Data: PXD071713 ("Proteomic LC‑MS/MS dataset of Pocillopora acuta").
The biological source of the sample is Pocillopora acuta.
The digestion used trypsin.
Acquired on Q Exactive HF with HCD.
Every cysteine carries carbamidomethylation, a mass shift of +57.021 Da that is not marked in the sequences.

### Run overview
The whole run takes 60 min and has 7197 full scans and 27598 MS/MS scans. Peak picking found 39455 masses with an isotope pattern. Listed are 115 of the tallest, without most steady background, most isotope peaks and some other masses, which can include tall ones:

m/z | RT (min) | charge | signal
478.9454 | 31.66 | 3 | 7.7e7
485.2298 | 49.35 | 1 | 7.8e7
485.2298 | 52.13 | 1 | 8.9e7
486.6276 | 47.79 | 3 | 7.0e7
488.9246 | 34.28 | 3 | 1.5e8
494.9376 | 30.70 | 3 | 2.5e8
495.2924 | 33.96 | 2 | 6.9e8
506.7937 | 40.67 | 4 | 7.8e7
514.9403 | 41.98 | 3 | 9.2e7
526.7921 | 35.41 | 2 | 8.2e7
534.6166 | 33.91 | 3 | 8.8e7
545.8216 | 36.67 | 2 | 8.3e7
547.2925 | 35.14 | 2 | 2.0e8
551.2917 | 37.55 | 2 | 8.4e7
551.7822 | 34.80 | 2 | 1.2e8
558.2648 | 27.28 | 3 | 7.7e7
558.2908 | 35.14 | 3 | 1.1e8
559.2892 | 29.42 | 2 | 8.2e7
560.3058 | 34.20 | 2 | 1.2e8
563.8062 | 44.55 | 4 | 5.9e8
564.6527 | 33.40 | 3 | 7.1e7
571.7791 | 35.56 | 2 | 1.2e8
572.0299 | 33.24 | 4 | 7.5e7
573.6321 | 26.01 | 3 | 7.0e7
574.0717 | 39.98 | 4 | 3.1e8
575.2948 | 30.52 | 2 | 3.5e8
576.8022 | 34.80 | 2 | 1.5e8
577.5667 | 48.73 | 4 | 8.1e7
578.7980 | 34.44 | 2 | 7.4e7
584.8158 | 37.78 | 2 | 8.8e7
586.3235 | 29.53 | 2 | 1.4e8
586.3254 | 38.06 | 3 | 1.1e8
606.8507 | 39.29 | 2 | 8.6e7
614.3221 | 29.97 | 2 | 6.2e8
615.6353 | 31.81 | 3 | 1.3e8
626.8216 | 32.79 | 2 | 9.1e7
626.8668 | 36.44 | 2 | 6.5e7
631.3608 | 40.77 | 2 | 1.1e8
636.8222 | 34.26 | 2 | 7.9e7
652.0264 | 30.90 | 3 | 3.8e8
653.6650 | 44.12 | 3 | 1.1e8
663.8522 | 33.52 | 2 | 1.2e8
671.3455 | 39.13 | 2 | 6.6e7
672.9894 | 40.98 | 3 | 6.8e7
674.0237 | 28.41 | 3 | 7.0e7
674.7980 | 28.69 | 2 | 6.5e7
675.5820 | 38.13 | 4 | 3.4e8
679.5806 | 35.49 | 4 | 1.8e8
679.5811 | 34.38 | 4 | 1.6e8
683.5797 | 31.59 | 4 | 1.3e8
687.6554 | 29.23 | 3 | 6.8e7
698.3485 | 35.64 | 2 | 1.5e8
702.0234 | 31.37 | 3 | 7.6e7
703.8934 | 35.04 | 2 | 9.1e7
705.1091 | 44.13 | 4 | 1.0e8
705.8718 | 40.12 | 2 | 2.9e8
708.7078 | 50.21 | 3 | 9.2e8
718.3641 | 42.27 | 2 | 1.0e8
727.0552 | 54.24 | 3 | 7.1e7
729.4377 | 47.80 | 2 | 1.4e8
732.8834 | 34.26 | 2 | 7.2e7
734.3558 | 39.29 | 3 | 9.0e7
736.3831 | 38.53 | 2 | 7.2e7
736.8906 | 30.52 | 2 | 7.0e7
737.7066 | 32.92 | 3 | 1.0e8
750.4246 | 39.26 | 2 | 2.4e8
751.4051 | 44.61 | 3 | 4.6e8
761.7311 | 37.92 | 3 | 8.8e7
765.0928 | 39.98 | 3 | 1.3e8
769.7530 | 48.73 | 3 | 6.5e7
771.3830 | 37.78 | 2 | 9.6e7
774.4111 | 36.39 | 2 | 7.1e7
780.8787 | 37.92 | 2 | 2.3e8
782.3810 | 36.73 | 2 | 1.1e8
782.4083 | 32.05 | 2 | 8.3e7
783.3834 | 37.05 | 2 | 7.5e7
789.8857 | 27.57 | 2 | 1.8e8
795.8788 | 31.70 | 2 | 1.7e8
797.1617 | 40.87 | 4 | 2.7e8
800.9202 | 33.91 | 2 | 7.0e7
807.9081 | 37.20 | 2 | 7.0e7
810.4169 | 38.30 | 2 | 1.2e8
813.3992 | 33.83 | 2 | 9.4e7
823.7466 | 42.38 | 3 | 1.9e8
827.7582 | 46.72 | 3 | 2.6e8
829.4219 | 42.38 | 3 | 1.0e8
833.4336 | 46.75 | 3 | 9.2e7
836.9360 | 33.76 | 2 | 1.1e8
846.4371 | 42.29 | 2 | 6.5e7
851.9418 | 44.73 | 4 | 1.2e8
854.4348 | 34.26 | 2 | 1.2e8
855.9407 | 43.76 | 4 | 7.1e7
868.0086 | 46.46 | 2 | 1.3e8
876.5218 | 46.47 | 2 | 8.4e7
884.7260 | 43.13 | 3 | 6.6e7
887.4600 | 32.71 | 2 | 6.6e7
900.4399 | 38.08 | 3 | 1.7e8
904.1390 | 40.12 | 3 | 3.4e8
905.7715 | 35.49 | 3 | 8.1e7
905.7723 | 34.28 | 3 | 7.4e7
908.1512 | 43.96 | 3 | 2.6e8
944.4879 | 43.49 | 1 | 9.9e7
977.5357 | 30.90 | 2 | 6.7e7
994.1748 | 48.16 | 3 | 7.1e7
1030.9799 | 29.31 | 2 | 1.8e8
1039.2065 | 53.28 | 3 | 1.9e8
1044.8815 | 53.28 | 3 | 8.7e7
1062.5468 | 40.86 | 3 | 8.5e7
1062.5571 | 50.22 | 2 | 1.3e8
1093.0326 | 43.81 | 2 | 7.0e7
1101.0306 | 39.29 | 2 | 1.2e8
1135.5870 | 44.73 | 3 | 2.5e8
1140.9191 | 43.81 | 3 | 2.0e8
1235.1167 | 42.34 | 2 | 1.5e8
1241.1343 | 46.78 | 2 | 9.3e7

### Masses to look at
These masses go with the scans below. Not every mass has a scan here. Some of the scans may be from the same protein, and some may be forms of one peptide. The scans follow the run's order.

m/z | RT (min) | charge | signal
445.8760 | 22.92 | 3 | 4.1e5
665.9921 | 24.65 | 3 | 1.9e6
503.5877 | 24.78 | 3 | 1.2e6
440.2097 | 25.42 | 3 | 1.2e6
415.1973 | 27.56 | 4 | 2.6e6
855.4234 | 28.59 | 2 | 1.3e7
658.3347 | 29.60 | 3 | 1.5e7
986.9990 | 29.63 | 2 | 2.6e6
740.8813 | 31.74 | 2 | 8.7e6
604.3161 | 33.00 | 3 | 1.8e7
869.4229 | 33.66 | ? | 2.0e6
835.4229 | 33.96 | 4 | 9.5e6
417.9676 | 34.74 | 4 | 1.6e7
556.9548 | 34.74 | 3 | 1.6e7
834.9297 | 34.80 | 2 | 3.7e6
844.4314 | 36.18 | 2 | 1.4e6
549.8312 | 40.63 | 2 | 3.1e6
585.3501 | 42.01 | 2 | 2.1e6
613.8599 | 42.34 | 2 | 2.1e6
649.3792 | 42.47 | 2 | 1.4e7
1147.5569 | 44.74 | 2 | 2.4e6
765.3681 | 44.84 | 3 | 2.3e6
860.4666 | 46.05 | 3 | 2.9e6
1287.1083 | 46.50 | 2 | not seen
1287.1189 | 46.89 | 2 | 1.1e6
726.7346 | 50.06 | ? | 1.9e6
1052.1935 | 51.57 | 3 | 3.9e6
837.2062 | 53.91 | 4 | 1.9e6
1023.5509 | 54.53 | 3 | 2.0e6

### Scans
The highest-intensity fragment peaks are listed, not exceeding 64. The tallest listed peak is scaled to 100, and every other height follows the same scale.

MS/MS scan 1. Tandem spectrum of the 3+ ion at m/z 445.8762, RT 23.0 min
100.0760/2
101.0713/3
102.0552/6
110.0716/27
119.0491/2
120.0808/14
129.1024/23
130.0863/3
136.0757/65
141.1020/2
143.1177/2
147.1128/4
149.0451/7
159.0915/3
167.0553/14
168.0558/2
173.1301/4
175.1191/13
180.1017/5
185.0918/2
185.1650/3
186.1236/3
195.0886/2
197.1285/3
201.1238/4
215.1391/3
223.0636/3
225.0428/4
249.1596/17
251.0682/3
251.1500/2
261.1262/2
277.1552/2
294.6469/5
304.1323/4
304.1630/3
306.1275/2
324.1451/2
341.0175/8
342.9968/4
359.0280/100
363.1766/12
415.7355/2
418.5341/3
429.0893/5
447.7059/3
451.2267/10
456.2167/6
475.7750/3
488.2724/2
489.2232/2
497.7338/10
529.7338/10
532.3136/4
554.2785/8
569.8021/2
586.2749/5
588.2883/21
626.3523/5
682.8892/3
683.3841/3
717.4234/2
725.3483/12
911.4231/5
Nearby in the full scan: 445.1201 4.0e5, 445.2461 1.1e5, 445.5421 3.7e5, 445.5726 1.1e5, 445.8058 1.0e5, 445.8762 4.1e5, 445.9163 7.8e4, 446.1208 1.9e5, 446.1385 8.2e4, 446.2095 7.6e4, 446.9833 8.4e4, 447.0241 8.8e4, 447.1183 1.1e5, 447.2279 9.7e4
Candidate peptides:
- YLM(ox)WHHFER as its M+1 isotope (confidence 99%)
From: AB hydrolase-1 domain-containing protein (pdam_00011202, A0A3M6TSH4, Pocillopora damicornis)
Assignments: 175.12 is y1 | 304.16 is y2 | 451.23 is y3 | 588.29 is y4 | 294.65 is y4++ | 725.35 is y5 | 363.18 is y5++ | 911.42 is y6 | 456.22 is y6++ | 529.73 is y7++ | 586.27 is y8++ | 277.16 is b2 | 447.71 is y6-NH3++ | 497.73 is y7-CH4SO++ | 554.28 is y8-CH4SO++ | 249.16 is a2 | 261.13 is internal LM(ox) | 324.15 is internal WH | 102.06 is imm. E | 110.07 is imm. H | 120.08 is imm. F | 136.08 is imm. Y | 159.09 is imm. W

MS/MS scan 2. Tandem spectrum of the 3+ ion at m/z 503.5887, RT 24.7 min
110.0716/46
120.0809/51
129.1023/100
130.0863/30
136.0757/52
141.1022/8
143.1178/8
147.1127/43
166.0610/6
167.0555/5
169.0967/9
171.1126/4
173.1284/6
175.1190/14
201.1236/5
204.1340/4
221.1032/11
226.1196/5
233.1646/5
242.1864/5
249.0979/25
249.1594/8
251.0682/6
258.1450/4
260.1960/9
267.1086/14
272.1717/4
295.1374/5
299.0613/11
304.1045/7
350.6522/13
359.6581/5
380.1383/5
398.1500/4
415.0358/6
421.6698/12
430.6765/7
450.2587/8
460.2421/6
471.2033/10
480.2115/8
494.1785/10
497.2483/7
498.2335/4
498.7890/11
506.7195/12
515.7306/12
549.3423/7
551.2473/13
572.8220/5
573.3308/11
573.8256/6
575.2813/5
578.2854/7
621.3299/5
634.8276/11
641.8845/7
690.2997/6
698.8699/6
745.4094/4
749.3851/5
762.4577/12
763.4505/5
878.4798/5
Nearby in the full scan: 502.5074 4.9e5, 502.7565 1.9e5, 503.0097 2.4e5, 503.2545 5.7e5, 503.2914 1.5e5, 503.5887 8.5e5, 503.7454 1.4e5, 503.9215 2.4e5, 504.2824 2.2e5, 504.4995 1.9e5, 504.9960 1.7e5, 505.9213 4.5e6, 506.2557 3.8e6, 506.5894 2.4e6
Candidate peptides:
- EHMNPHNVAAFIK as its M+1 isotope (confidence 99%)
From: AB hydrolase-1 domain-containing protein (pdam_00011202, A0A3M6TSH4, Pocillopora damicornis)
Assignments: 147.11 is y1 | 260.20 is y2 | 204.13 is y3++ | 549.34 is y5 | 762.46 is y7 | 450.26 is y8++ | 498.79 is y9++ | 621.33 is y11++ | 460.24 is y12+++ | 267.11 is b2 | 398.15 is b3 | 430.68 is b7++ | 480.21 is b8++ | 515.73 is b9++ | 551.25 is b10++ | 129.10 is y1-H2O | 130.09 is y1-NH3 | 242.19 is y2-H2O | 249.10 is b2-H2O | 380.14 is b3-H2O | 494.18 is b4-H2O | 421.67 is b7-H2O++ | 471.20 is b8-H2O++ | 506.72 is b9-H2O++ | 497.25 is precursor-H2O+++ | 143.12 is internal VA-CO | 171.11 is internal VA | 110.07 is imm. H | 120.08 is imm. F

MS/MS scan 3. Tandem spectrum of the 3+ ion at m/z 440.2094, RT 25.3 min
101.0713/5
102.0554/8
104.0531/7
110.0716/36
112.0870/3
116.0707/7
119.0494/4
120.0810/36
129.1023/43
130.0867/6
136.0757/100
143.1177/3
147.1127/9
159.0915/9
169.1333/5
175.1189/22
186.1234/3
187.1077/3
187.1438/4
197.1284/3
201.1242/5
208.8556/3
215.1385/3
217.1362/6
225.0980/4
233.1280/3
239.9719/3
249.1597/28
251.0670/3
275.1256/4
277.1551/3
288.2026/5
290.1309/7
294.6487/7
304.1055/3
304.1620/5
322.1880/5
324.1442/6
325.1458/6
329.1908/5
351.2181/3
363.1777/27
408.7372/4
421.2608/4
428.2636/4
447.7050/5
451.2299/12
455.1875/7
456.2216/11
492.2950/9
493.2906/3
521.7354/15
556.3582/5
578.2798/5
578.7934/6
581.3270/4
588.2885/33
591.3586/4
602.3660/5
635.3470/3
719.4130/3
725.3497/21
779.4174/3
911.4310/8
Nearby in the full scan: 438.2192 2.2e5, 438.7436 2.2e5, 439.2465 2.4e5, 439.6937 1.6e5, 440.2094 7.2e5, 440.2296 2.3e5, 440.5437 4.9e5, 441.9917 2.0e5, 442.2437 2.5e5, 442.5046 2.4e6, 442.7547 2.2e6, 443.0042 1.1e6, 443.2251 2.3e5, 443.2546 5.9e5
Candidate peptides:
- YLMWHHFER (confidence 99%)
From: AB hydrolase-1 domain-containing protein (pdam_00011202, A0A3M6TSH4, Pocillopora damicornis)
Assignments: 175.12 is y1 | 304.16 is y2 | 451.23 is y3 | 588.29 is y4 | 294.65 is y4++ | 725.35 is y5 | 363.18 is y5++ | 911.43 is y6 | 456.22 is y6++ | 521.74 is y7++ | 578.28 is y8++ | 277.16 is b2 | 447.71 is y6-NH3++ | 249.16 is a2 | 275.13 is internal HH | 324.14 is internal WH | 455.19 is internal MWH | 102.06 is imm. E | 104.05 is imm. M | 110.07 is imm. H | 112.09 is imm. R-NH3 | 120.08 is imm. F | 136.08 is imm. Y | 159.09 is imm. W

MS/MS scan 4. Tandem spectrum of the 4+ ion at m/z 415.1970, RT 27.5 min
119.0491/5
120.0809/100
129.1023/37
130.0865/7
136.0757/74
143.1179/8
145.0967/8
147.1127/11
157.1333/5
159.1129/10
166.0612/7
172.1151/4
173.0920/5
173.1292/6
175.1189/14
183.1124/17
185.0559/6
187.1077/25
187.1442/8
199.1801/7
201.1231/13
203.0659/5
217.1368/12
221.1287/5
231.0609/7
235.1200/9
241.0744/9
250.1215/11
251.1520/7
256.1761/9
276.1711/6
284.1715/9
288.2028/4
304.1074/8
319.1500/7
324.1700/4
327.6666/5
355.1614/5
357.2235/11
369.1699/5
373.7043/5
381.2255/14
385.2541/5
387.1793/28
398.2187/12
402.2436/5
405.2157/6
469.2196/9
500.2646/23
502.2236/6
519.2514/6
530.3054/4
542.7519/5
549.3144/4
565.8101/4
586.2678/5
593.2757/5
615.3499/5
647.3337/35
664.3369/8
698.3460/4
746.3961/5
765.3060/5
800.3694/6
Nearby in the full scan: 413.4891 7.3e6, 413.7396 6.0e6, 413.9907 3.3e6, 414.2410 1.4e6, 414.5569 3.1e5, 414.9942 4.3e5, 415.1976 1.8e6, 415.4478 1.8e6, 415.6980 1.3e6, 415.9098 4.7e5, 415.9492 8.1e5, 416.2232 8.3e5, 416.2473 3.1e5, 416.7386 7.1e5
Candidate peptides:
- EVMITFHDVGMNHK (confidence 90%)
From: AB hydrolase-1 domain-containing protein (pdam_00011202, A0A3M6TSH4, Pocillopora damicornis)
Assignments: 147.11 is y1 | 284.17 is y2 | 800.37 is y7 | 469.22 is y8++ | 542.75 is y9++ | 593.28 is y10++ | 129.10 is y1-H2O | 130.09 is y1-NH3 | 201.12 is a2 | 120.08 is imm. F

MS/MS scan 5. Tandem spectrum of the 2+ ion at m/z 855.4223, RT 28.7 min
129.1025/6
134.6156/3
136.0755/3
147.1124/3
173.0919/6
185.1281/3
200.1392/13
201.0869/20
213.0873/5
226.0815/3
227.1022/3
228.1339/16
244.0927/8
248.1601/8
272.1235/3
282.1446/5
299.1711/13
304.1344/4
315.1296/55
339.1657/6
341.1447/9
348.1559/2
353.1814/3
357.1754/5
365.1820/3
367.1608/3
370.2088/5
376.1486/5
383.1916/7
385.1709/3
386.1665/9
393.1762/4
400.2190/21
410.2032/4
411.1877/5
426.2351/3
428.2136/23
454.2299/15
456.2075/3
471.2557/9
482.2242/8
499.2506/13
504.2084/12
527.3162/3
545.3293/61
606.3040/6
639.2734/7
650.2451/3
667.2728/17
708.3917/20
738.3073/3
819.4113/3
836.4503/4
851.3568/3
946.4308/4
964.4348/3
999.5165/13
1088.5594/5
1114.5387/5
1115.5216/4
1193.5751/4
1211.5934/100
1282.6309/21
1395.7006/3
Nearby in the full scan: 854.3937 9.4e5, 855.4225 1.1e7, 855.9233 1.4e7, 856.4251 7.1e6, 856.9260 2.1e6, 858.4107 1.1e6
Candidate peptides:
- AENLAPDYQYPSITK (confidence 99%)
From: AB hydrolase-1 domain-containing protein (pdam_00011202, A0A3M6TSH4, Pocillopora damicornis)
Assignments: 147.11 is y1 | 248.16 is y2 | 545.33 is y5 | 708.39 is y6 | 836.45 is y7 | 999.52 is y8 | 1114.54 is y9 | 1211.59 is y10 | 606.30 is y10++ | 1282.63 is y11 | 201.09 is b2 | 315.13 is b3 | 428.21 is b4 | 499.25 is b5 | 129.10 is y1-H2O | 527.32 is y5-H2O | 1193.58 is y10-H2O | 410.20 is b4-H2O | 411.19 is b4-NH3 | 482.22 is b5-NH3 | 173.09 is a2 | 400.22 is a4 | 471.26 is a5 | 185.13 is internal LA | 200.14 is internal NL-CO | 213.09 is internal PD | 226.08 is internal EN-H2O | 228.13 is internal NL | 244.09 is internal EN | 299.17 is internal NLA | 339.17 is internal ENL-H2O | 348.16 is internal YPS | 357.18 is internal ENL | 376.15 is internal PDY | 504.21 is internal PDYQ | 667.27 is internal PDYQY | 136.08 is imm. Y

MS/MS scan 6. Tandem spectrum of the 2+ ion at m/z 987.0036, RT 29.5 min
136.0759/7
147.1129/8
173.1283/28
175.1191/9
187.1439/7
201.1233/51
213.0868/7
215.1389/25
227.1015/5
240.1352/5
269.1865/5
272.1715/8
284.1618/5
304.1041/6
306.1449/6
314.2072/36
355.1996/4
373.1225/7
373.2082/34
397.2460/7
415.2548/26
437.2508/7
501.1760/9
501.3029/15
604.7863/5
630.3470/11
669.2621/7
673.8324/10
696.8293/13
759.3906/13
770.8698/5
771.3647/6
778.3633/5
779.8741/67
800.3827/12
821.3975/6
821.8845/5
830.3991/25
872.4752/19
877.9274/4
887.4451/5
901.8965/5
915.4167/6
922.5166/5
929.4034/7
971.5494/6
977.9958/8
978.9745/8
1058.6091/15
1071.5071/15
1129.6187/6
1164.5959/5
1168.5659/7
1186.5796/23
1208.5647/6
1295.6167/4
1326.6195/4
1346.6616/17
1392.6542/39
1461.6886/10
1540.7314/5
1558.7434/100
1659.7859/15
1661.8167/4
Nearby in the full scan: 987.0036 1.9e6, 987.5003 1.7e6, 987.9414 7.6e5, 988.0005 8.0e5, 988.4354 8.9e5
Candidate peptides:
- SLLTPDCGASVLEEKPEK (confidence 90%)
From: AB hydrolase-1 domain-containing protein (pdam_00011202, A0A3M6TSH4, Pocillopora damicornis)
Assignments: 147.11 is y1 | 373.21 is y3 | 501.30 is y4 | 630.35 is y5 | 759.39 is y6 | 872.48 is y7 | 971.55 is y8 | 1129.62 is y10 | 1346.66 is y12 | 673.83 is y12++ | 1461.69 is y13 | 1558.74 is y14 | 779.87 is y14++ | 1659.79 is y15 | 830.40 is y15++ | 201.12 is b2 | 314.21 is b3 | 415.25 is b4 | 915.42 is b9 | 355.20 is y3-H2O | 1540.73 is y14-H2O | 770.87 is y14-H2O++ | 771.36 is y14-NH3++ | 821.40 is y15-H2O++ | 821.88 is y15-NH3++ | 877.93 is y16-H2O++ | 397.25 is b4-H2O | 173.13 is a2 | 978.00 is precursor-H2O++ | 187.14 is internal LT-CO | 213.09 is internal PD | 215.14 is internal LT | 227.10 is internal PE | 501.18 is internal PDCGA
Probably co-isolated: ATCSYPSHGVDFTDYVR [z=2] - 175.12 is y1 | 437.25 is y3 | 1071.51 is y9 | 1208.56 is y10 | 1392.65 is y12

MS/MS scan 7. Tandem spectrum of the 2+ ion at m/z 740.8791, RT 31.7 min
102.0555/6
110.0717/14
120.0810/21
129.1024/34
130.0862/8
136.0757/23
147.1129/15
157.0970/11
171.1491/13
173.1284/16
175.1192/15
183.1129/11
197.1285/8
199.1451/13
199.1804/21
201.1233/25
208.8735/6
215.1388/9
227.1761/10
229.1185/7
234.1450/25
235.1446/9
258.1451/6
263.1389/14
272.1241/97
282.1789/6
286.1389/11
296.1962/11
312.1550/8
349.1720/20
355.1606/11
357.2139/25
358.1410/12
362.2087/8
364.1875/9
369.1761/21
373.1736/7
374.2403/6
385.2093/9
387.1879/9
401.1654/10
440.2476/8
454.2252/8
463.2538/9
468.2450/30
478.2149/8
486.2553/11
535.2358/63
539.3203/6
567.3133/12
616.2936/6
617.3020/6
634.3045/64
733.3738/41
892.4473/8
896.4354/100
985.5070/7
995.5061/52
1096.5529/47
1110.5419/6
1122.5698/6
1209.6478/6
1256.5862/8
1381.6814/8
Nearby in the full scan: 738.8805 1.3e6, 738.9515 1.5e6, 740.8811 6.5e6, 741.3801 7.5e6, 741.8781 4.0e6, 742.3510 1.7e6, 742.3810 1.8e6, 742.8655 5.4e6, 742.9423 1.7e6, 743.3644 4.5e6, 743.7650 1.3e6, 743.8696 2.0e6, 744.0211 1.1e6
Candidate peptides:
- VGDLTVYVVGEDSK (confidence 99%)
From: AB hydrolase-1 domain-containing protein (pdam_00011202, A0A3M6TSH4, Pocillopora damicornis)
Assignments: 147.11 is y1 | 234.15 is y2 | 349.17 is y3 | 478.21 is y4 | 535.24 is y5 | 634.30 is y6 | 733.37 is y7 | 896.44 is y8 | 995.51 is y9 | 1096.55 is y10 | 1209.65 is y11 | 1381.68 is y13 | 157.10 is b2 | 272.12 is b3 | 385.21 is b4 | 486.26 is b5 | 130.09 is y1-NH3 | 616.29 is y6-H2O | 468.25 is b5-H2O | 567.31 is b6-H2O | 129.10 is a2 | 357.21 is a4 | 171.15 is internal VV-CO | 173.13 is internal TV-CO | 183.11 is internal TV-H2O | 197.13 is internal LT-H2O | 199.15 is internal VV | 201.12 is internal TV | 215.14 is internal LT | 229.12 is internal DL | 235.14 is internal VY-CO | 263.14 is internal VY | 286.14 is internal GDL | 362.21 is internal VYV | 364.19 is internal TVY | 387.19 is internal GDLT | 401.17 is internal VGED | 463.25 is internal TVYV | 102.06 is imm. E | 136.08 is imm. Y

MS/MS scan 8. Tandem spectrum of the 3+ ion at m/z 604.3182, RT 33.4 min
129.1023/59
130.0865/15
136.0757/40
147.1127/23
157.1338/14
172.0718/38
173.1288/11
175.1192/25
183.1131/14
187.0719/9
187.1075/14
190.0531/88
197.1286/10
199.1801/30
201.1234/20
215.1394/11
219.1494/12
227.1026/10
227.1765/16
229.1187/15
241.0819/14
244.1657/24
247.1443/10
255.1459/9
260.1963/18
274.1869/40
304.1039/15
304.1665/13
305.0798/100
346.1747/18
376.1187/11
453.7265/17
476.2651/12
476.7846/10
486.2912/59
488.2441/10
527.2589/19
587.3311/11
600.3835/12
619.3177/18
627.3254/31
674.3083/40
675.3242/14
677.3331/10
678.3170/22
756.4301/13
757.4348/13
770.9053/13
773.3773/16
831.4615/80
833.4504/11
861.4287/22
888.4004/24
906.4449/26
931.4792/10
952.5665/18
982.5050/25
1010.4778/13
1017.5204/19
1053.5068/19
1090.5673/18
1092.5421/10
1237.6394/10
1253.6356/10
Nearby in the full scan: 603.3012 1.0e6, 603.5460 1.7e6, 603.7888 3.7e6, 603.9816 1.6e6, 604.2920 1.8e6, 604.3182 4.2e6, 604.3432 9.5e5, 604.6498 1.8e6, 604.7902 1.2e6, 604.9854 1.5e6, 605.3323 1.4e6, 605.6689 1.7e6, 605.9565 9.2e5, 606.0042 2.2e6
Candidate peptides:
- GNVGFVFTKEELTDVR (confidence 90%)
From: Large ribosomal subunit protein uL10 (PMEA_00030492, A0AAU9XWH9, Pocillopora meandrina)
Assignments: 175.12 is y1 | 274.19 is y2 | 861.43 is y7 | 1090.57 is y9 | 1237.64 is y10 | 619.32 is y10++ | 770.91 is y13++ | 172.07 is b2

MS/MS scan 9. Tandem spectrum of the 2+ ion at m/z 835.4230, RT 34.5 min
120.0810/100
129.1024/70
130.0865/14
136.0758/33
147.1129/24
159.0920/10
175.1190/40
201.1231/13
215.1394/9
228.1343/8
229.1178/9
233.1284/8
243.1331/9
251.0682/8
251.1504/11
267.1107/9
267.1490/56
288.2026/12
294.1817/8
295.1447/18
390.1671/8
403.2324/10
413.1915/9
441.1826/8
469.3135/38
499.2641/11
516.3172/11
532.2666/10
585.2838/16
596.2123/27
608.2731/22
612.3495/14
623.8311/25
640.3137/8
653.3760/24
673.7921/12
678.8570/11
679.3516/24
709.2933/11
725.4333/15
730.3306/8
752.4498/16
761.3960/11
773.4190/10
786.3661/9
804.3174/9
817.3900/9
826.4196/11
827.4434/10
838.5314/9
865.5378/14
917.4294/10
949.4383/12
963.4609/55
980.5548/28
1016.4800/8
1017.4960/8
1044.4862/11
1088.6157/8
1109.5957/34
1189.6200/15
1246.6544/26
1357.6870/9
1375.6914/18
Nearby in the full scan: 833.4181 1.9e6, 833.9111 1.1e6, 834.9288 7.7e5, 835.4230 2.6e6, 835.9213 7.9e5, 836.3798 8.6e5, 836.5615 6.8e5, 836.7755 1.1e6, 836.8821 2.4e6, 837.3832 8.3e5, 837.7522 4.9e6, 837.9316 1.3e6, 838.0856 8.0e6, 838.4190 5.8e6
Candidate peptides:
- FFQHEDIVHLLDR as its M+1 isotope (confidence 90%)
From: AB hydrolase-1 domain-containing protein (pdam_00011202, A0A3M6TSH4, Pocillopora damicornis)
Assignments: 175.12 is y1 | 403.23 is y3 | 516.32 is y4 | 653.38 is y5 | 752.45 is y6 | 865.54 is y7 | 980.55 is y8 | 1109.60 is y9 | 1246.65 is y10 | 623.83 is y10++ | 761.40 is y12++ | 295.14 is b2 | 917.43 is b7 | 1016.48 is b8 | 1357.69 is y11-NH3 | 678.86 is y11-H2O++ | 679.35 is y11-NH3++ | 267.15 is a2 | 826.42 is precursor-NH3++ | 201.12 is internal DI-CO | 229.12 is internal DI | 251.15 is internal HL | 267.11 is internal HE | 413.19 is internal FQH | 120.08 is imm. F

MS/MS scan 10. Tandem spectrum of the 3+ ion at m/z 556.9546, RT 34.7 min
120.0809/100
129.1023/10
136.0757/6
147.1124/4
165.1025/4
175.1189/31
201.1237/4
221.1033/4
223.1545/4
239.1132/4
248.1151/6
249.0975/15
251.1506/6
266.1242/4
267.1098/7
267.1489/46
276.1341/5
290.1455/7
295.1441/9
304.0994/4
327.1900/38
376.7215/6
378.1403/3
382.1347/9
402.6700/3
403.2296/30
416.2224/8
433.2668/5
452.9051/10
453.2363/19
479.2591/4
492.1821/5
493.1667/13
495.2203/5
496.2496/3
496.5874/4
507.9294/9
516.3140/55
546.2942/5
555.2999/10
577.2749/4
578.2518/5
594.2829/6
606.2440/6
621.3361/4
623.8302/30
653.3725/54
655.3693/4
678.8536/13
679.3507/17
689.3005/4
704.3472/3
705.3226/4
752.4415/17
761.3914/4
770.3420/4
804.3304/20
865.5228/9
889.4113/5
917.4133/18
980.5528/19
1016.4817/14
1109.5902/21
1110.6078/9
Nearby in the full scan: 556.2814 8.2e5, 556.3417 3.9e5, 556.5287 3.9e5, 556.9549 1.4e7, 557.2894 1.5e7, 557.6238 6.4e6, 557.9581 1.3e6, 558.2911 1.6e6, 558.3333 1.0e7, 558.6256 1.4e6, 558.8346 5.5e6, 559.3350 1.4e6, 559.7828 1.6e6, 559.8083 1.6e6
Candidate peptides:
- FFQHEDIVHLLDR (confidence 99%)
From: AB hydrolase-1 domain-containing protein (pdam_00011202, A0A3M6TSH4, Pocillopora damicornis)
Assignments: 175.12 is y1 | 290.15 is y2 | 403.23 is y3 | 516.31 is y4 | 653.37 is y5 | 327.19 is y5++ | 752.44 is y6 | 376.72 is y6++ | 865.52 is y7 | 433.27 is y7++ | 980.55 is y8 | 1109.59 is y9 | 555.30 is y9++ | 623.83 is y10++ | 416.22 is y10+++ | 761.39 is y12++ | 507.93 is y12+++ | 295.14 is b2 | 689.30 is b5 | 804.33 is b6 | 402.67 is b6++ | 917.41 is b7 | 1016.48 is b8 | 577.27 is b9++ | 546.29 is y9-H2O++ | 678.85 is y11-H2O++ | 679.35 is y11-NH3++ | 267.15 is a2 | 223.15 is internal HL-CO | 239.11 is internal HE-CO | 249.10 is internal HE-H2O | 251.15 is internal HL | 266.12 is internal QH | 267.11 is internal HE | 276.13 is internal FQ | 382.13 is internal HED | 479.26 is internal HLLD | 495.22 is internal HEDI | 120.08 is imm. F

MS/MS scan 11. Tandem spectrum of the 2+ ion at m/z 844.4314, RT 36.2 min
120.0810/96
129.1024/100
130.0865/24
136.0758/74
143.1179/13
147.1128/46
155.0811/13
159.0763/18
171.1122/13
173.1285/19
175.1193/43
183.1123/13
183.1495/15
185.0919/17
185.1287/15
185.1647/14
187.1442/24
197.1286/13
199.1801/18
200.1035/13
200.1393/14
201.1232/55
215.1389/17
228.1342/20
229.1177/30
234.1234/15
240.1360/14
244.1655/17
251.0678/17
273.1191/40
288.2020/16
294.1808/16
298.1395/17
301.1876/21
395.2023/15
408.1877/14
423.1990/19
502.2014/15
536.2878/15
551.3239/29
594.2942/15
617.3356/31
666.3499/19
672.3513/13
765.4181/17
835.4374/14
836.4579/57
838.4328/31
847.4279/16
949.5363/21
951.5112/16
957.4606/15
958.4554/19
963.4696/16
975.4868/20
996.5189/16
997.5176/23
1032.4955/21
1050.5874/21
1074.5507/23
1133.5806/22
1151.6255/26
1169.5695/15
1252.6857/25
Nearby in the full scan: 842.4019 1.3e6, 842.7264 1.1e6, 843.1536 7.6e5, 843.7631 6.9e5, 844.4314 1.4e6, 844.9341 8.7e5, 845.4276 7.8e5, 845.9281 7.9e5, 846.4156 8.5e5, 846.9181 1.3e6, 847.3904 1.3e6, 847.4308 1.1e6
Candidate peptides:
- TGNYTTTIAVDGSLFK (confidence 99%)
From: hexokinase (pdam_00002118, A0A3M6U1H0, Pocillopora damicornis)
Assignments: 147.11 is y1 | 294.18 is y2 | 551.32 is y5 | 666.35 is y6 | 765.42 is y7 | 836.46 is y8 | 949.54 is y9 | 1050.59 is y10 | 1151.63 is y11 | 1252.69 is y12 | 159.08 is b2 | 273.12 is b3 | 129.10 is y1-H2O | 130.09 is y1-NH3 | 835.44 is precursor-H2O++ | 120.08 is imm. F | 136.08 is imm. Y
Probably co-isolated: IGDHITGGDLFGIVHENTLLNHR [z=3] - 171.11 is b2 | 175.12 is y1 | 423.20 is b4 | 536.29 is b5 | 996.52 is y8 | 1133.58 is y9

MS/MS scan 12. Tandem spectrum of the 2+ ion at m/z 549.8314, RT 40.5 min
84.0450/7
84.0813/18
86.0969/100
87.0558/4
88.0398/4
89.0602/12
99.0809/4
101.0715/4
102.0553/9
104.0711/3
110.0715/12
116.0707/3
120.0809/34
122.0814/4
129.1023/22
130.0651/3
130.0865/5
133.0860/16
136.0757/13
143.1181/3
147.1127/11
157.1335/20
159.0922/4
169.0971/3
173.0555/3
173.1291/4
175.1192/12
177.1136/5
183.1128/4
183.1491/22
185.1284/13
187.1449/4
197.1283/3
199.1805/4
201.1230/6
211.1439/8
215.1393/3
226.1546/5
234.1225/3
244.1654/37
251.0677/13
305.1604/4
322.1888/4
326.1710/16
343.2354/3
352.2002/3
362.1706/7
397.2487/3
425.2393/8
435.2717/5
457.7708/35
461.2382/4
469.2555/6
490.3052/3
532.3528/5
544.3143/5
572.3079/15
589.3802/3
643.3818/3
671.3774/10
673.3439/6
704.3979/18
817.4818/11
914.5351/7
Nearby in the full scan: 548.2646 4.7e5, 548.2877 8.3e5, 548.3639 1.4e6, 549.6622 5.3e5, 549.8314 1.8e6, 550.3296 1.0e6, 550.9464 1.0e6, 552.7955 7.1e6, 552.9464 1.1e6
Candidate peptides:
- IAPLDVFVPK (confidence 99%)
From: Large ribosomal subunit protein uL10 (PMEA_00030492, A0AAU9XWH9, Pocillopora meandrina)
Assignments: 147.11 is y1 | 244.17 is y2 | 343.24 is y3 | 490.31 is y4 | 704.40 is y6 | 817.48 is y7 | 914.54 is y8 | 457.77 is y8++ | 185.13 is b2 | 129.10 is y1-H2O | 130.09 is y1-NH3 | 226.15 is y2-H2O | 157.13 is a2 | 169.10 is internal AP | 183.15 is internal PL-CO | 197.13 is internal VP | 211.14 is internal PL | 326.17 is internal PLD | 362.17 is internal DVF | 425.24 is internal PLDV | 461.24 is internal DVFV | 572.31 is internal PLDVF | 671.38 is internal PLDVFV | 84.08 is imm. K-NH3 | 86.10 is imm. L/I | 88.04 is imm. D | 120.08 is imm. F

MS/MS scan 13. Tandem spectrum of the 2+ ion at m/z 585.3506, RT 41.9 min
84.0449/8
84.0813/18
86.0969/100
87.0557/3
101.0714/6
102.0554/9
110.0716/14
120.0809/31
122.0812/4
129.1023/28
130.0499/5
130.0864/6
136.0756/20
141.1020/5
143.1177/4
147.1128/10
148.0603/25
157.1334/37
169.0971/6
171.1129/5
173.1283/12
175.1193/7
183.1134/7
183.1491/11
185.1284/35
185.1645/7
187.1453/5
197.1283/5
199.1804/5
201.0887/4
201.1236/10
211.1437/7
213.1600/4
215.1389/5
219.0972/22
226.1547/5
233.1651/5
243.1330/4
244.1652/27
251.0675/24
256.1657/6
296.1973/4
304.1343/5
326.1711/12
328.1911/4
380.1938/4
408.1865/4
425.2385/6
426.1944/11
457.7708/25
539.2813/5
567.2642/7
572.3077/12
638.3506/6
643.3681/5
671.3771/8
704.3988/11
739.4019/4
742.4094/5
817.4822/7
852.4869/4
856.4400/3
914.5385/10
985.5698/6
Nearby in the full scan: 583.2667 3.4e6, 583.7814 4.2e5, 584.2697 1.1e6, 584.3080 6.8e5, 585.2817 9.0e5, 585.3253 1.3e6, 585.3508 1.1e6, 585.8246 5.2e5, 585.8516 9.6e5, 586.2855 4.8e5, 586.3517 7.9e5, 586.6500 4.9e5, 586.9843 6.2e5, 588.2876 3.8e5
Compared with scan 12, this peptide measures about 71.04 Da heavier. Recurring here: scan 12's y1, y2, y6, y7, y8 and y8++. Shifted by that mass: scan 12's b2 to 256.17 (b3 here).
Candidate peptides:
- AIAPLDVFVPK (confidence 99%)
From: Large ribosomal subunit protein uL10 (PMEA_00030492, A0AAU9XWH9, Pocillopora meandrina)
Assignments: 147.11 is y1 | 244.17 is y2 | 704.40 is y6 | 817.48 is y7 | 914.54 is y8 | 457.77 is y8++ | 985.57 is y9 | 185.13 is b2 | 256.17 is b3 | 129.10 is y1-H2O | 130.09 is y1-NH3 | 226.15 is y2-H2O | 157.13 is a2 | 141.10 is internal AP-CO | 169.10 is internal AP | 183.15 is internal PL-CO | 197.13 is internal VP | 211.14 is internal PL | 326.17 is internal PLD | 425.24 is internal PLDV | 572.31 is internal PLDVF | 671.38 is internal PLDVFV | 84.08 is imm. K-NH3 | 86.10 is imm. L/I | 120.08 is imm. F

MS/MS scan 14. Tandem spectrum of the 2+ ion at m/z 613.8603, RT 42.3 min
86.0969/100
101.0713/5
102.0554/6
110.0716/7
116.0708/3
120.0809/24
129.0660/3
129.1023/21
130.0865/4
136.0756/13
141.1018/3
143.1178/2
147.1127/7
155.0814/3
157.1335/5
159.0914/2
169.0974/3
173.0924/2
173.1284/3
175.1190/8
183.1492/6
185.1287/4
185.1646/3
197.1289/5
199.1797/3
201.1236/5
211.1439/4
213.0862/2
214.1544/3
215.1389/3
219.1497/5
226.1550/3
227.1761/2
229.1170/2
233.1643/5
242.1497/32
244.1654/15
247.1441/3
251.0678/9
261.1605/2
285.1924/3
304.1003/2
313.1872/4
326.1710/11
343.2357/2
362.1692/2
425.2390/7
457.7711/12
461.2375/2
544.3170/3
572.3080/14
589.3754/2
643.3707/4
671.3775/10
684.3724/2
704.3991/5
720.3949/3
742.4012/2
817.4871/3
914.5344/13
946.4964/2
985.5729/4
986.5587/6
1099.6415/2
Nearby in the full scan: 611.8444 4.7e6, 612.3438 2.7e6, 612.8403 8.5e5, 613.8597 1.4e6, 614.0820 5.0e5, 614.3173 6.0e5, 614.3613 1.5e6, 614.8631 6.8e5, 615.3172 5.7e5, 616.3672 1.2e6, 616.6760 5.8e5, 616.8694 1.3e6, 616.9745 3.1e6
Against scan 13, this peptide measures about 57.02 Da heavier. The peaks in common include that scan's y1, y2, y6, y7, y8, y8++ and y9. Shifted by that mass: scan 13's b2 to 242.15 (b3 here), b3 to 313.19 (b4 here).
Candidate peptides:
- GAIAPLDVFVPK (confidence 99%)
From: Large ribosomal subunit protein uL10 (PMEA_00030492, A0AAU9XWH9, Pocillopora meandrina)
Assignments: 147.11 is y1 | 244.17 is y2 | 343.24 is y3 | 589.38 is y5 | 704.40 is y6 | 817.49 is y7 | 914.53 is y8 | 457.77 is y8++ | 985.57 is y9 | 129.07 is b2 | 242.15 is b3 | 313.19 is b4 | 129.10 is y1-H2O | 130.09 is y1-NH3 | 226.16 is y2-H2O | 101.07 is a2 | 214.15 is a3 | 285.19 is a4 | 141.10 is internal AP-CO | 157.13 is internal AI-CO | 169.10 is internal AP | 183.15 is internal PL-CO | 185.13 is internal AI | 197.13 is internal VP | 201.12 is internal LD-CO | 211.14 is internal PL | 219.15 is internal VF-CO | 229.12 is internal LD | 247.14 is internal VF | 326.17 is internal PLD | 362.17 is internal DVF | 425.24 is internal PLDV | 461.24 is internal DVFV | 572.31 is internal PLDVF | 671.38 is internal PLDVFV | 86.10 is imm. L/I | 120.08 is imm. F

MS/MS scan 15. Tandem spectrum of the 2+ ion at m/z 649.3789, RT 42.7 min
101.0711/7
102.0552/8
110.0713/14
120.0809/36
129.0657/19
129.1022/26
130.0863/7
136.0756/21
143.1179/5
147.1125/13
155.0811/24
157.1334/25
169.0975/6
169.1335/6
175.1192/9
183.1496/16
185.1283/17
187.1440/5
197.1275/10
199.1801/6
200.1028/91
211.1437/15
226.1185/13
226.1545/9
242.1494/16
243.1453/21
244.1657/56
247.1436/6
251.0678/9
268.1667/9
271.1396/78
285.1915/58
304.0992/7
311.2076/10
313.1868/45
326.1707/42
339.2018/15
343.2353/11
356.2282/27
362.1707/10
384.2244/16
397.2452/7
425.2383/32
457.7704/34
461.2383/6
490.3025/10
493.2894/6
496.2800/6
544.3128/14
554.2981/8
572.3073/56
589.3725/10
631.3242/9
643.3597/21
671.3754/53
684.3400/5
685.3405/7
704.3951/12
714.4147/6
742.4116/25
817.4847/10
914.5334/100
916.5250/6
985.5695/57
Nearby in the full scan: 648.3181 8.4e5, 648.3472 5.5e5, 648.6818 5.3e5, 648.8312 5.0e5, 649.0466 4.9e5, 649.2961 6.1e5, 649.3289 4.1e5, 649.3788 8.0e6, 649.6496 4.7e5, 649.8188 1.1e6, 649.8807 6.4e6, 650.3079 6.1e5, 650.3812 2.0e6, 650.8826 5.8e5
Compared with scan 14, the neutral mass is about 71.04 Da heavier. Shared peaks include that scan's y2, y3, y5, y6, y7, y8, y8++ and y9. Moved by the same mass: that scan's b2 to 200.10 (b3 here), b3 to 313.19 (b4 here), b4 to 384.22 (b5 here).
Candidate peptides:
- AGAIAPLDVFVPK (confidence 99%)
From: Large ribosomal subunit protein uL10 (PMEA_00030492, A0AAU9XWH9, Pocillopora meandrina)
Assignments: 147.11 is y1 | 244.17 is y2 | 343.24 is y3 | 490.30 is y4 | 589.37 is y5 | 704.40 is y6 | 817.48 is y7 | 914.53 is y8 | 457.77 is y8++ | 985.57 is y9 | 493.29 is y9++ | 129.07 is b2 | 200.10 is b3 | 313.19 is b4 | 384.22 is b5 | 129.10 is y1-H2O | 130.09 is y1-NH3 | 226.15 is y2-H2O | 101.07 is a2 | 285.19 is a4 | 356.23 is a5 | 157.13 is internal AI-CO | 169.10 is internal AP | 169.13 is internal VP-CO | 183.15 is internal PL-CO | 185.13 is internal AI | 197.13 is internal VP | 211.14 is internal PL | 242.15 is internal GAI | 247.14 is internal VF | 326.17 is internal PLD | 362.17 is internal DVF | 425.24 is internal PLDV | 461.24 is internal DVFV | 572.31 is internal PLDVF | 671.38 is internal PLDVFV | 120.08 is imm. F

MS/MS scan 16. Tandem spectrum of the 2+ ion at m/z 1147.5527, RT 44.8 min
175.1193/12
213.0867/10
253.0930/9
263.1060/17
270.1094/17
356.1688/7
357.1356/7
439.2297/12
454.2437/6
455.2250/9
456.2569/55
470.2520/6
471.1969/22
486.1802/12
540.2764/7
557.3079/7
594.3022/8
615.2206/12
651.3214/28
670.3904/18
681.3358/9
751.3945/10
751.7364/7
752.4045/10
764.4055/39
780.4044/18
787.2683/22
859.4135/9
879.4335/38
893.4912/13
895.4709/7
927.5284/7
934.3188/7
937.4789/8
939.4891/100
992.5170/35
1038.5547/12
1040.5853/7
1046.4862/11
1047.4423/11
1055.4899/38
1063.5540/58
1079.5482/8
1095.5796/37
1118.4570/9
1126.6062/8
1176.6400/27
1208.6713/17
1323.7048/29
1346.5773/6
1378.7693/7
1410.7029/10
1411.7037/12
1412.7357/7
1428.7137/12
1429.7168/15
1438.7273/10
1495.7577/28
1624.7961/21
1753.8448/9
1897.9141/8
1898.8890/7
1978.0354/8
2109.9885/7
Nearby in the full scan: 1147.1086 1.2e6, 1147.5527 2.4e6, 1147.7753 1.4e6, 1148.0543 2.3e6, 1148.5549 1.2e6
Candidate peptides:
- AIPDGSEEGDFLALDLGGTNFR (confidence 99%)
From: hexokinase (pdam_00002118, A0A3M6U1H0, Pocillopora damicornis)
Assignments: 175.12 is y1 | 594.30 is y5 | 651.32 is y6 | 764.41 is y7 | 879.43 is y8 | 992.52 is y9 | 1063.55 is y10 | 1176.64 is y11 | 1323.70 is y12 | 1438.73 is y13 | 1495.76 is y14 | 1624.80 is y15 | 1753.84 is y16 | 2109.99 is y20 | 1055.49 is y20++ | 1118.46 is b11 | 1046.49 is y20-H2O++ | 270.11 is internal PDG | 486.18 is internal PDGSE

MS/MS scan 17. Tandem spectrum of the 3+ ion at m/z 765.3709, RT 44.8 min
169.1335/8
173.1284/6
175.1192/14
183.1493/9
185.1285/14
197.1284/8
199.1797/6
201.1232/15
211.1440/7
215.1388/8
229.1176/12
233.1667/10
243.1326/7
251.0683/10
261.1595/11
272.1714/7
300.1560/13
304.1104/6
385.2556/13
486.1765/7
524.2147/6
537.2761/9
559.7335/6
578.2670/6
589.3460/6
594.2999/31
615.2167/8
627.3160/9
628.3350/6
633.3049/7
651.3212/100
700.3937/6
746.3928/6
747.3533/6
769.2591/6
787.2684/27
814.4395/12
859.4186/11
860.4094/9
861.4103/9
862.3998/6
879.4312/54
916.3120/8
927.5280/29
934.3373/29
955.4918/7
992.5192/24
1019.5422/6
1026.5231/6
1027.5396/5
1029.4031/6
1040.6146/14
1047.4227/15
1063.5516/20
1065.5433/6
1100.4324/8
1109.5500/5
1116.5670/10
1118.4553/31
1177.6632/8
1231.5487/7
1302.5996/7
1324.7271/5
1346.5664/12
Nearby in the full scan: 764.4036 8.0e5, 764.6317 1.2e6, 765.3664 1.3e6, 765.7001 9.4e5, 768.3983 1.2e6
The same neutral mass as scan 16, at another charge and at about the same time. Recurring here: that scan's b11, y1, y5, y6, y8, y9 and y10.
Candidate peptides:
- AIPDGSEEGDFLALDLGGTNFR (confidence 90%)
From: hexokinase (pdam_00002118, A0A3M6U1H0, Pocillopora damicornis)
Assignments: 175.12 is y1 | 537.28 is y4 | 594.30 is y5 | 651.32 is y6 | 879.43 is y8 | 992.52 is y9 | 1063.55 is y10 | 185.13 is b2 | 1118.46 is b11 | 1231.55 is b12 | 633.30 is y6-H2O | 746.39 is y7-H2O | 862.40 is y8-NH3 | 183.15 is internal IP-CO | 201.12 is internal LD-CO | 211.14 is internal IP | 229.12 is internal LD | 233.17 is internal FL-CO | 261.16 is internal FL | 300.16 is internal ALD

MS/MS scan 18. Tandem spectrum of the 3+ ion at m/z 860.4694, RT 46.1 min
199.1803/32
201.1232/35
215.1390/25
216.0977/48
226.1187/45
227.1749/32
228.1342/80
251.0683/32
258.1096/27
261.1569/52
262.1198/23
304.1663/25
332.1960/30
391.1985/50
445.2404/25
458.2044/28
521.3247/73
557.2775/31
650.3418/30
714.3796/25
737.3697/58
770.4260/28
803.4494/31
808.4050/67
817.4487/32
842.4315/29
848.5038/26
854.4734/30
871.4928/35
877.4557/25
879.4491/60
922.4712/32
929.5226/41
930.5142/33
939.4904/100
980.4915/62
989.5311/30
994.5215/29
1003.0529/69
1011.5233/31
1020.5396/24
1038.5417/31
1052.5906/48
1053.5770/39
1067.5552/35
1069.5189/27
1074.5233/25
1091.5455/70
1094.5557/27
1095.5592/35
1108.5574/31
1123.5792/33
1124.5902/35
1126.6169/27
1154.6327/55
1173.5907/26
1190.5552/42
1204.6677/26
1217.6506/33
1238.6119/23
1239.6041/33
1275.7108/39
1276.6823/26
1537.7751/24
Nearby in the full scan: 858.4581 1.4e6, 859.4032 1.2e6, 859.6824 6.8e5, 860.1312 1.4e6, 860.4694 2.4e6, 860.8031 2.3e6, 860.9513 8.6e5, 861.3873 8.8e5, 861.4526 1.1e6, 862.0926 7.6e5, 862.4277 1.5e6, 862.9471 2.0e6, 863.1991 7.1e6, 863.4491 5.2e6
Candidate peptides:
- GNVGFVFTKEELTDVRDLILANK as its M+1 isotope (confidence 80%)
- GN(deam)VGFVFTKEELTDVRDLILANK (confidence 10%)
The extra dalton could be deamidation or an isotope peak.
From: Large ribosomal subunit protein uL10 (PMEA_00030492, A0AAU9XWH9, Pocillopora meandrina)
Assignments (best match): 261.16 is y2 | 332.20 is y3 | 521.32 is y9++ | 929.52 is y16++ | 1003.05 is y17++ | 1052.59 is y18++ | 1154.63 is y20++ | 1537.78 is b14 | 1067.56 is b19++ | 458.20 is b5-NH3 | 557.28 is b6-NH3 | 854.47 is precursor-NH3+++ | 304.17 is internal VGF

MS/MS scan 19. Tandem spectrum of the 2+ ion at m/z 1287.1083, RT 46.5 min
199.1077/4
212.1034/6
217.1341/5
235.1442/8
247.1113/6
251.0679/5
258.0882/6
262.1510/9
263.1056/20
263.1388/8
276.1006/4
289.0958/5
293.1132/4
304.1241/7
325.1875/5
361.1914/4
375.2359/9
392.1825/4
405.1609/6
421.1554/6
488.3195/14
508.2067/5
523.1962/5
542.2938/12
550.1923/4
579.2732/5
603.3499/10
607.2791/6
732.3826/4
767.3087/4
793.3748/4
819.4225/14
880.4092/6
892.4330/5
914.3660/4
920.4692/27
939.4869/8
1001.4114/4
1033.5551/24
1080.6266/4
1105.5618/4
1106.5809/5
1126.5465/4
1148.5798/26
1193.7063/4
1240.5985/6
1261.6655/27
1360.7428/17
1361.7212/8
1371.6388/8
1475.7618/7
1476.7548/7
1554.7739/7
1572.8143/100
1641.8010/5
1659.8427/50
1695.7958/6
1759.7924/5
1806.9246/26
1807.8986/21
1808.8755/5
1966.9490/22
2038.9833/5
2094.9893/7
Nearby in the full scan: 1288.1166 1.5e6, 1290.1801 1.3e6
Candidate peptides:
- VYESGACFSPDVLDITSEDILSR (confidence 99%)
From: Large ribosomal subunit protein uL10 (PMEA_00030492, A0AAU9XWH9, Pocillopora meandrina)
Assignments: 262.15 is y2 | 375.24 is y3 | 488.32 is y4 | 603.35 is y5 | 732.38 is y6 | 819.42 is y7 | 920.47 is y8 | 1033.56 is y9 | 1148.58 is y10 | 1261.67 is y11 | 1360.74 is y12 | 1475.76 is y13 | 1572.81 is y14 | 1659.84 is y15 | 1806.92 is y16 | 1966.95 is y17 | 2094.99 is y19 | 263.14 is b2 | 392.18 is b3 | 607.28 is b6 | 767.31 is b7 | 914.37 is b8 | 1001.41 is b9 | 235.14 is a2 | 289.10 is internal GAC | 293.11 is internal YE | 1476.75 is y13 M+1

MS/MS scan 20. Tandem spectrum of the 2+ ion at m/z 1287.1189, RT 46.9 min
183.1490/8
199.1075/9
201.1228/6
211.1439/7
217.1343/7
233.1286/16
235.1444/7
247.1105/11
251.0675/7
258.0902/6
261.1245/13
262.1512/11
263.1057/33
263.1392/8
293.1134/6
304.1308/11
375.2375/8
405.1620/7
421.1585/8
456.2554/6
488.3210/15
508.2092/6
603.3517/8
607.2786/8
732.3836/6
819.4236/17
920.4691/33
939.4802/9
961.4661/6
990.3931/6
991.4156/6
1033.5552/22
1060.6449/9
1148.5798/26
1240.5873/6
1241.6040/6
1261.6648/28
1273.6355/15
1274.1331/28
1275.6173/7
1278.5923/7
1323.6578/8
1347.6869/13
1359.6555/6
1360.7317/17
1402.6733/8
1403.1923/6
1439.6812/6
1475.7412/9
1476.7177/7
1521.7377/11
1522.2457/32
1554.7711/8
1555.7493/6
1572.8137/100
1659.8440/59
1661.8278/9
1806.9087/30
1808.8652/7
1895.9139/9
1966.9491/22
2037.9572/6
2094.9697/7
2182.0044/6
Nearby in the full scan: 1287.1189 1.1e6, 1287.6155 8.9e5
The same precursor as scan 19 and at about the same time. Shared peaks include scan 19's y11, y12, y13, y14, y15, y16, y17 and y19.
Candidate peptides:
- VYESGACFSPDVLDITSEDILSR (confidence 90%)
From: Large ribosomal subunit protein uL10 (PMEA_00030492, A0AAU9XWH9, Pocillopora meandrina)
Assignments: 262.15 is y2 | 375.24 is y3 | 488.32 is y4 | 603.35 is y5 | 732.38 is y6 | 819.42 is y7 | 920.47 is y8 | 1033.56 is y9 | 1148.58 is y10 | 1261.66 is y11 | 1360.73 is y12 | 1475.74 is y13 | 1572.81 is y14 | 1659.84 is y15 | 1806.91 is y16 | 1966.95 is y17 | 2037.96 is y18 | 2094.97 is y19 | 2182.00 is y20 | 263.14 is b2 | 607.28 is b6 | 235.14 is a2 | 1278.59 is precursor-NH3++ | 201.12 is internal LS | 293.11 is internal YE

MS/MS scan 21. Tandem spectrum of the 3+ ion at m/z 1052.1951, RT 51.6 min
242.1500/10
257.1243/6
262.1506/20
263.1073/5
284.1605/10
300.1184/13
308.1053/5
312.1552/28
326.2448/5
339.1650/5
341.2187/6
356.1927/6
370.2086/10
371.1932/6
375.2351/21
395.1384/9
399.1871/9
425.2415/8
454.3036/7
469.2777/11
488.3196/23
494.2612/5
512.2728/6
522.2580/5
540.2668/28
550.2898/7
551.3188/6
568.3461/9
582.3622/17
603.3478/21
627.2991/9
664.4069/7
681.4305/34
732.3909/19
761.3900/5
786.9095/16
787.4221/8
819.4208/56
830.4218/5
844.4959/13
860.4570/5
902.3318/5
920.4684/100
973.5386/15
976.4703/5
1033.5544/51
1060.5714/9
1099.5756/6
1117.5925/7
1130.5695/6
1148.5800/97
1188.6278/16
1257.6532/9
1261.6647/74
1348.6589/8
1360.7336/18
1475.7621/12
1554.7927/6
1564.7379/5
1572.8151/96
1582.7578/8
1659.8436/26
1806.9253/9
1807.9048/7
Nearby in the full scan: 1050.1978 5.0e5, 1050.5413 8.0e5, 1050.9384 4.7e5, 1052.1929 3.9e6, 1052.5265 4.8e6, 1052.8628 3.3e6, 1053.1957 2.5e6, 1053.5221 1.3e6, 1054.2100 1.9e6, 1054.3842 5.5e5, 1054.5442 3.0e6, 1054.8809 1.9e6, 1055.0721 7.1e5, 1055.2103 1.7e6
Relative to scan 20, this peptide measures about 581.34 Da heavier. Recurring here: that scan's y9, y10, y11, y12, y13, y14, y15 and y16. Shifted by that mass: that scan's b2 to 844.50 (b7 here), b6 to 1188.63 (b11 here).
Candidate peptides:
- LVIQQVYESGACFSPDVLDITSEDILSR (confidence 99%)
From: Large ribosomal subunit protein uL10 (PMEA_00030492, A0AAU9XWH9, Pocillopora meandrina)
Assignments: 262.15 is y2 | 375.24 is y3 | 488.32 is y4 | 603.35 is y5 | 732.39 is y6 | 819.42 is y7 | 920.47 is y8 | 1033.55 is y9 | 1148.58 is y10 | 1261.66 is y11 | 1360.73 is y12 | 1475.76 is y13 | 1572.82 is y14 | 786.91 is y14++ | 1659.84 is y15 | 830.42 is y15++ | 1806.93 is y16 | 326.24 is b3 | 454.30 is b4 | 582.36 is b5 | 681.43 is b6 | 844.50 is b7 | 973.54 is b8 | 1060.57 is b9 | 1117.59 is b10 | 1188.63 is b11 | 1348.66 is b12 | 1582.76 is b14 | 1130.57 is y10-H2O | 1554.79 is y14-H2O | 664.41 is b6-NH3 | 1099.58 is b10-H2O | 1564.74 is b14-H2O | 242.15 is internal IQ | 257.12 is internal QQ | 300.12 is internal SPD | 308.11 is internal CF | 312.16 is internal PDV | 341.22 is internal VIQ | 356.19 is internal QQV | 370.21 is internal IQQ | 395.14 is internal CFS | 399.19 is internal SPDV | 425.24 is internal PDVL | 469.28 is internal VIQQ | 540.27 is internal PDVLD

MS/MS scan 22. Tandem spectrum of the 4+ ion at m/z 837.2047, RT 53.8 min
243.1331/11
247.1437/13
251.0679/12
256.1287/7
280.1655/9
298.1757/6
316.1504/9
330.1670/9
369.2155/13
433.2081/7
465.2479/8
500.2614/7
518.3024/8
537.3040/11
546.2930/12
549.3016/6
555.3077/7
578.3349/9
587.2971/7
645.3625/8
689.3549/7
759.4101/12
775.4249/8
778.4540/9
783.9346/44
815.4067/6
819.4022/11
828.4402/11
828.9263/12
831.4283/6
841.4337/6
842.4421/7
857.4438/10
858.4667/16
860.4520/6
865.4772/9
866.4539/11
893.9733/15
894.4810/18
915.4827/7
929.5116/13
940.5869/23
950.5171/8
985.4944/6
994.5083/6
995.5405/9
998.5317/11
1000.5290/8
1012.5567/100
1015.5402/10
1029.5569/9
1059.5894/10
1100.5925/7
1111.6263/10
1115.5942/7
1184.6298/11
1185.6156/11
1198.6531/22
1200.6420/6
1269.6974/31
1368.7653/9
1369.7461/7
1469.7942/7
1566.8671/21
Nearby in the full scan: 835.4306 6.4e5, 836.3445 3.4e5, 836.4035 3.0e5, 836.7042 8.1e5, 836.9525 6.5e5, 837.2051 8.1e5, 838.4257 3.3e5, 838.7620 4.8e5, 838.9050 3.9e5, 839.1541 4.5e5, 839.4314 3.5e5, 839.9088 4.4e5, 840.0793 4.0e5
Candidate peptides:
- FVEGIVNVASVSLEIGYPTVASVPHSIINGFK as its M+2 isotope (confidence 99%)
From: Large ribosomal subunit protein uL10 (PMEA_00030492, A0AAU9XWH9, Pocillopora meandrina)
Assignments: 465.25 is y4 | 578.33 is y5 | 778.45 is y7 | 1012.56 is y9 | 1111.63 is y10 | 1198.65 is y11 | 1269.70 is y12 | 1368.77 is y13 | 1469.79 is y14 | 1566.87 is y15 | 783.93 is y15++ | 865.48 is y16++ | 893.97 is y17++ | 950.52 is y18++ | 247.14 is b2 | 433.21 is b4 | 546.29 is b5 | 645.36 is b6 | 759.41 is b7 | 858.47 is b8 | 929.51 is b9 | 1115.59 is b11 | 995.54 is y9-NH3 | 775.42 is y15-NH3++ | 841.43 is b8-NH3 | 998.53 is b10-H2O | 1184.63 is b12-H2O | 1185.62 is b12-NH3 | 243.13 is internal LE | 280.17 is internal PTV-H2O | 298.18 is internal PTV | 330.17 is internal SLE | 369.22 is internal PTVA | 842.44 is b8-NH3 M+1 | 894.48 is y17++ M+1

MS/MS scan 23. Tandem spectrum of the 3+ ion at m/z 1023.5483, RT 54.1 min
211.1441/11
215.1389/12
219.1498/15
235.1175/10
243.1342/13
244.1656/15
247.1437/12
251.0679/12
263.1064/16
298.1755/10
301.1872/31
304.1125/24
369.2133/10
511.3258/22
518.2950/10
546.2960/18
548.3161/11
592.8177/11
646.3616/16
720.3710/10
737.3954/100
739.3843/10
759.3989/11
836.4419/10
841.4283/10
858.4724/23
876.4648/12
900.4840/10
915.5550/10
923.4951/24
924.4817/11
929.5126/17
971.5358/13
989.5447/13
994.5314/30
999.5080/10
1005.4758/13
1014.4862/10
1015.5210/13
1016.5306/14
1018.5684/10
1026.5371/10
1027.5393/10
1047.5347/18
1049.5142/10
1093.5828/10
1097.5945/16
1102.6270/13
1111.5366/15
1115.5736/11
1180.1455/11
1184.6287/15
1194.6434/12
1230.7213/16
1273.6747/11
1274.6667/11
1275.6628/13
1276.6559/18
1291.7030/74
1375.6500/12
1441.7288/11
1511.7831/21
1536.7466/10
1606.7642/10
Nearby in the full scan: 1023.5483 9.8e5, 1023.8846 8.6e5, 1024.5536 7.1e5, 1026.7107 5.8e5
Candidate peptides:
- FVEGIVNVASVSLEIGYPTVASVPHSIING (confidence 90%)
From: Large ribosomal subunit protein uL10 (PMEA_00030492, A0AAU9XWH9, Pocillopora meandrina)
Assignments: 737.40 is y7 | 923.50 is y9 | 994.53 is y10 | 1093.58 is y11 | 1194.64 is y12 | 1291.70 is y13 | 646.36 is y13++ | 1511.78 is y15 | 247.14 is b2 | 546.30 is b5 | 759.40 is b7 | 858.47 is b8 | 929.51 is b9 | 1016.53 is b10 | 720.37 is y7-NH3 | 1273.67 is y13-H2O | 1274.67 is y13-NH3 | 999.51 is b10-NH3 | 1097.59 is b11-H2O | 1184.63 is b12-H2O | 219.15 is a2 | 518.30 is a5 | 215.14 is internal LE-CO | 235.12 is internal PH | 243.13 is internal LE | 298.18 is internal PTV | 369.21 is internal PTVA | 548.32 is internal PHSII | 1275.66 is y13-NH3 M+1 | 1276.66 is y13-NH3 M+2

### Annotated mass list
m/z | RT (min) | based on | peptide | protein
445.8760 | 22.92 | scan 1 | YLM(ox)WHHFER as its M+1 isotope | AB hydrolase-1 domain-containing protein (A0A3M6TSH4)
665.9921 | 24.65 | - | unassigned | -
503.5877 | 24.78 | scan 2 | EHMNPHNVAAFIK as its M+1 isotope | AB hydrolase-1 domain-containing protein (A0A3M6TSH4)
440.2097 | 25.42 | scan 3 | YLMWHHFER | AB hydrolase-1 domain-containing protein (A0A3M6TSH4)
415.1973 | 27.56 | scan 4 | EVMITFHDVGMNHK | AB hydrolase-1 domain-containing protein (A0A3M6TSH4)
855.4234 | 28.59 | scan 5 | AENLAPDYQYPSITK | AB hydrolase-1 domain-containing protein (A0A3M6TSH4)
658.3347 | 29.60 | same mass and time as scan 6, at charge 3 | SLLTPDCGASVLEEKPEK | AB hydrolase-1 domain-containing protein (A0A3M6TSH4)
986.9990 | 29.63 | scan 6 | SLLTPDCGASVLEEKPEK | AB hydrolase-1 domain-containing protein (A0A3M6TSH4)
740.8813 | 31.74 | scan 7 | VGDLTVYVVGEDSK | AB hydrolase-1 domain-containing protein (A0A3M6TSH4)
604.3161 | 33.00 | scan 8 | GNVGFVFTKEELTDVR | Large ribosomal subunit protein uL10 (A0AAU9XWH9)
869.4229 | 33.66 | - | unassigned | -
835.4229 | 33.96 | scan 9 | FFQHEDIVHLLDR as its M+1 isotope | AB hydrolase-1 domain-containing protein (A0A3M6TSH4)
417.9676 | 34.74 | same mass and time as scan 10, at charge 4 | FFQHEDIVHLLDR | AB hydrolase-1 domain-containing protein (A0A3M6TSH4)
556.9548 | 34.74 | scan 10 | FFQHEDIVHLLDR | AB hydrolase-1 domain-containing protein (A0A3M6TSH4)
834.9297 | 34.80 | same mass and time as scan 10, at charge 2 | FFQHEDIVHLLDR | AB hydrolase-1 domain-containing protein (A0A3M6TSH4)
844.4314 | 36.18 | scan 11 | TGNYTTTIAVDGSLFK | hexokinase (A0A3M6U1H0)
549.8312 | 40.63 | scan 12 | IAPLDVFVPK | Large ribosomal subunit protein uL10 (A0AAU9XWH9)
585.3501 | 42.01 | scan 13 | AIAPLDVFVPK | Large ribosomal subunit protein uL10 (A0AAU9XWH9)
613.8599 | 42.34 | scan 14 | GAIAPLDVFVPK | Large ribosomal subunit protein uL10 (A0AAU9XWH9)
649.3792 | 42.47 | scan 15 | AGAIAPLDVFVPK | Large ribosomal subunit protein uL10 (A0AAU9XWH9)
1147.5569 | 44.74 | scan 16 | AIPDGSEEGDFLALDLGGTNFR | hexokinase (A0A3M6U1H0)
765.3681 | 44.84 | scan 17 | AIPDGSEEGDFLALDLGGTNFR | hexokinase (A0A3M6U1H0)
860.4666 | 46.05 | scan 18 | GNVGFVFTKEELTDVRDLILANK as its M+1 isotope (uncertain) | Large ribosomal subunit protein uL10 (A0AAU9XWH9)
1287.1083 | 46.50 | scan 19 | VYESGACFSPDVLDITSEDILSR | Large ribosomal subunit protein uL10 (A0AAU9XWH9)
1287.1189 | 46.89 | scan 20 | VYESGACFSPDVLDITSEDILSR | Large ribosomal subunit protein uL10 (A0AAU9XWH9)
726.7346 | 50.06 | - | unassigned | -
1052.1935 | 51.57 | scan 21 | LVIQQVYESGACFSPDVLDITSEDILSR | Large ribosomal subunit protein uL10 (A0AAU9XWH9)
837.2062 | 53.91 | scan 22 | FVEGIVNVASVSLEIGYPTVASVPHSIINGFK as its M+2 isotope | Large ribosomal subunit protein uL10 (A0AAU9XWH9)
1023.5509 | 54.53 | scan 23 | FVEGIVNVASVSLEIGYPTVASVPHSIING | Large ribosomal subunit protein uL10 (A0AAU9XWH9)

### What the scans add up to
- Scans 1, 2, 3, 4, 5, 6, 7, 9 and 10: 7 peptides of AB hydrolase-1 domain-containing protein (pdam_00011202, A0A3M6TSH4, Pocillopora damicornis). These scans cover residues 14-27, 40-53, 59-71, 86-100, 181-189, 208-220 and 276-293 of its 335 residues.
- Scans 8, 12, 13, 14, 15, 18, 19, 20, 21, 22 and 23: 10 peptides of Large ribosomal subunit protein uL10 (PMEA_00030492, A0AAU9XWH9, Pocillopora meandrina). These scans cover residues 97-119, 126-138 and 200-259 of its 330 residues.
- Scans 11, 16 and 17: 2 peptides of hexokinase (pdam_00002118, A0A3M6U1H0, Pocillopora damicornis). These scans cover residues 81-102 and 409-424 of its 947 residues.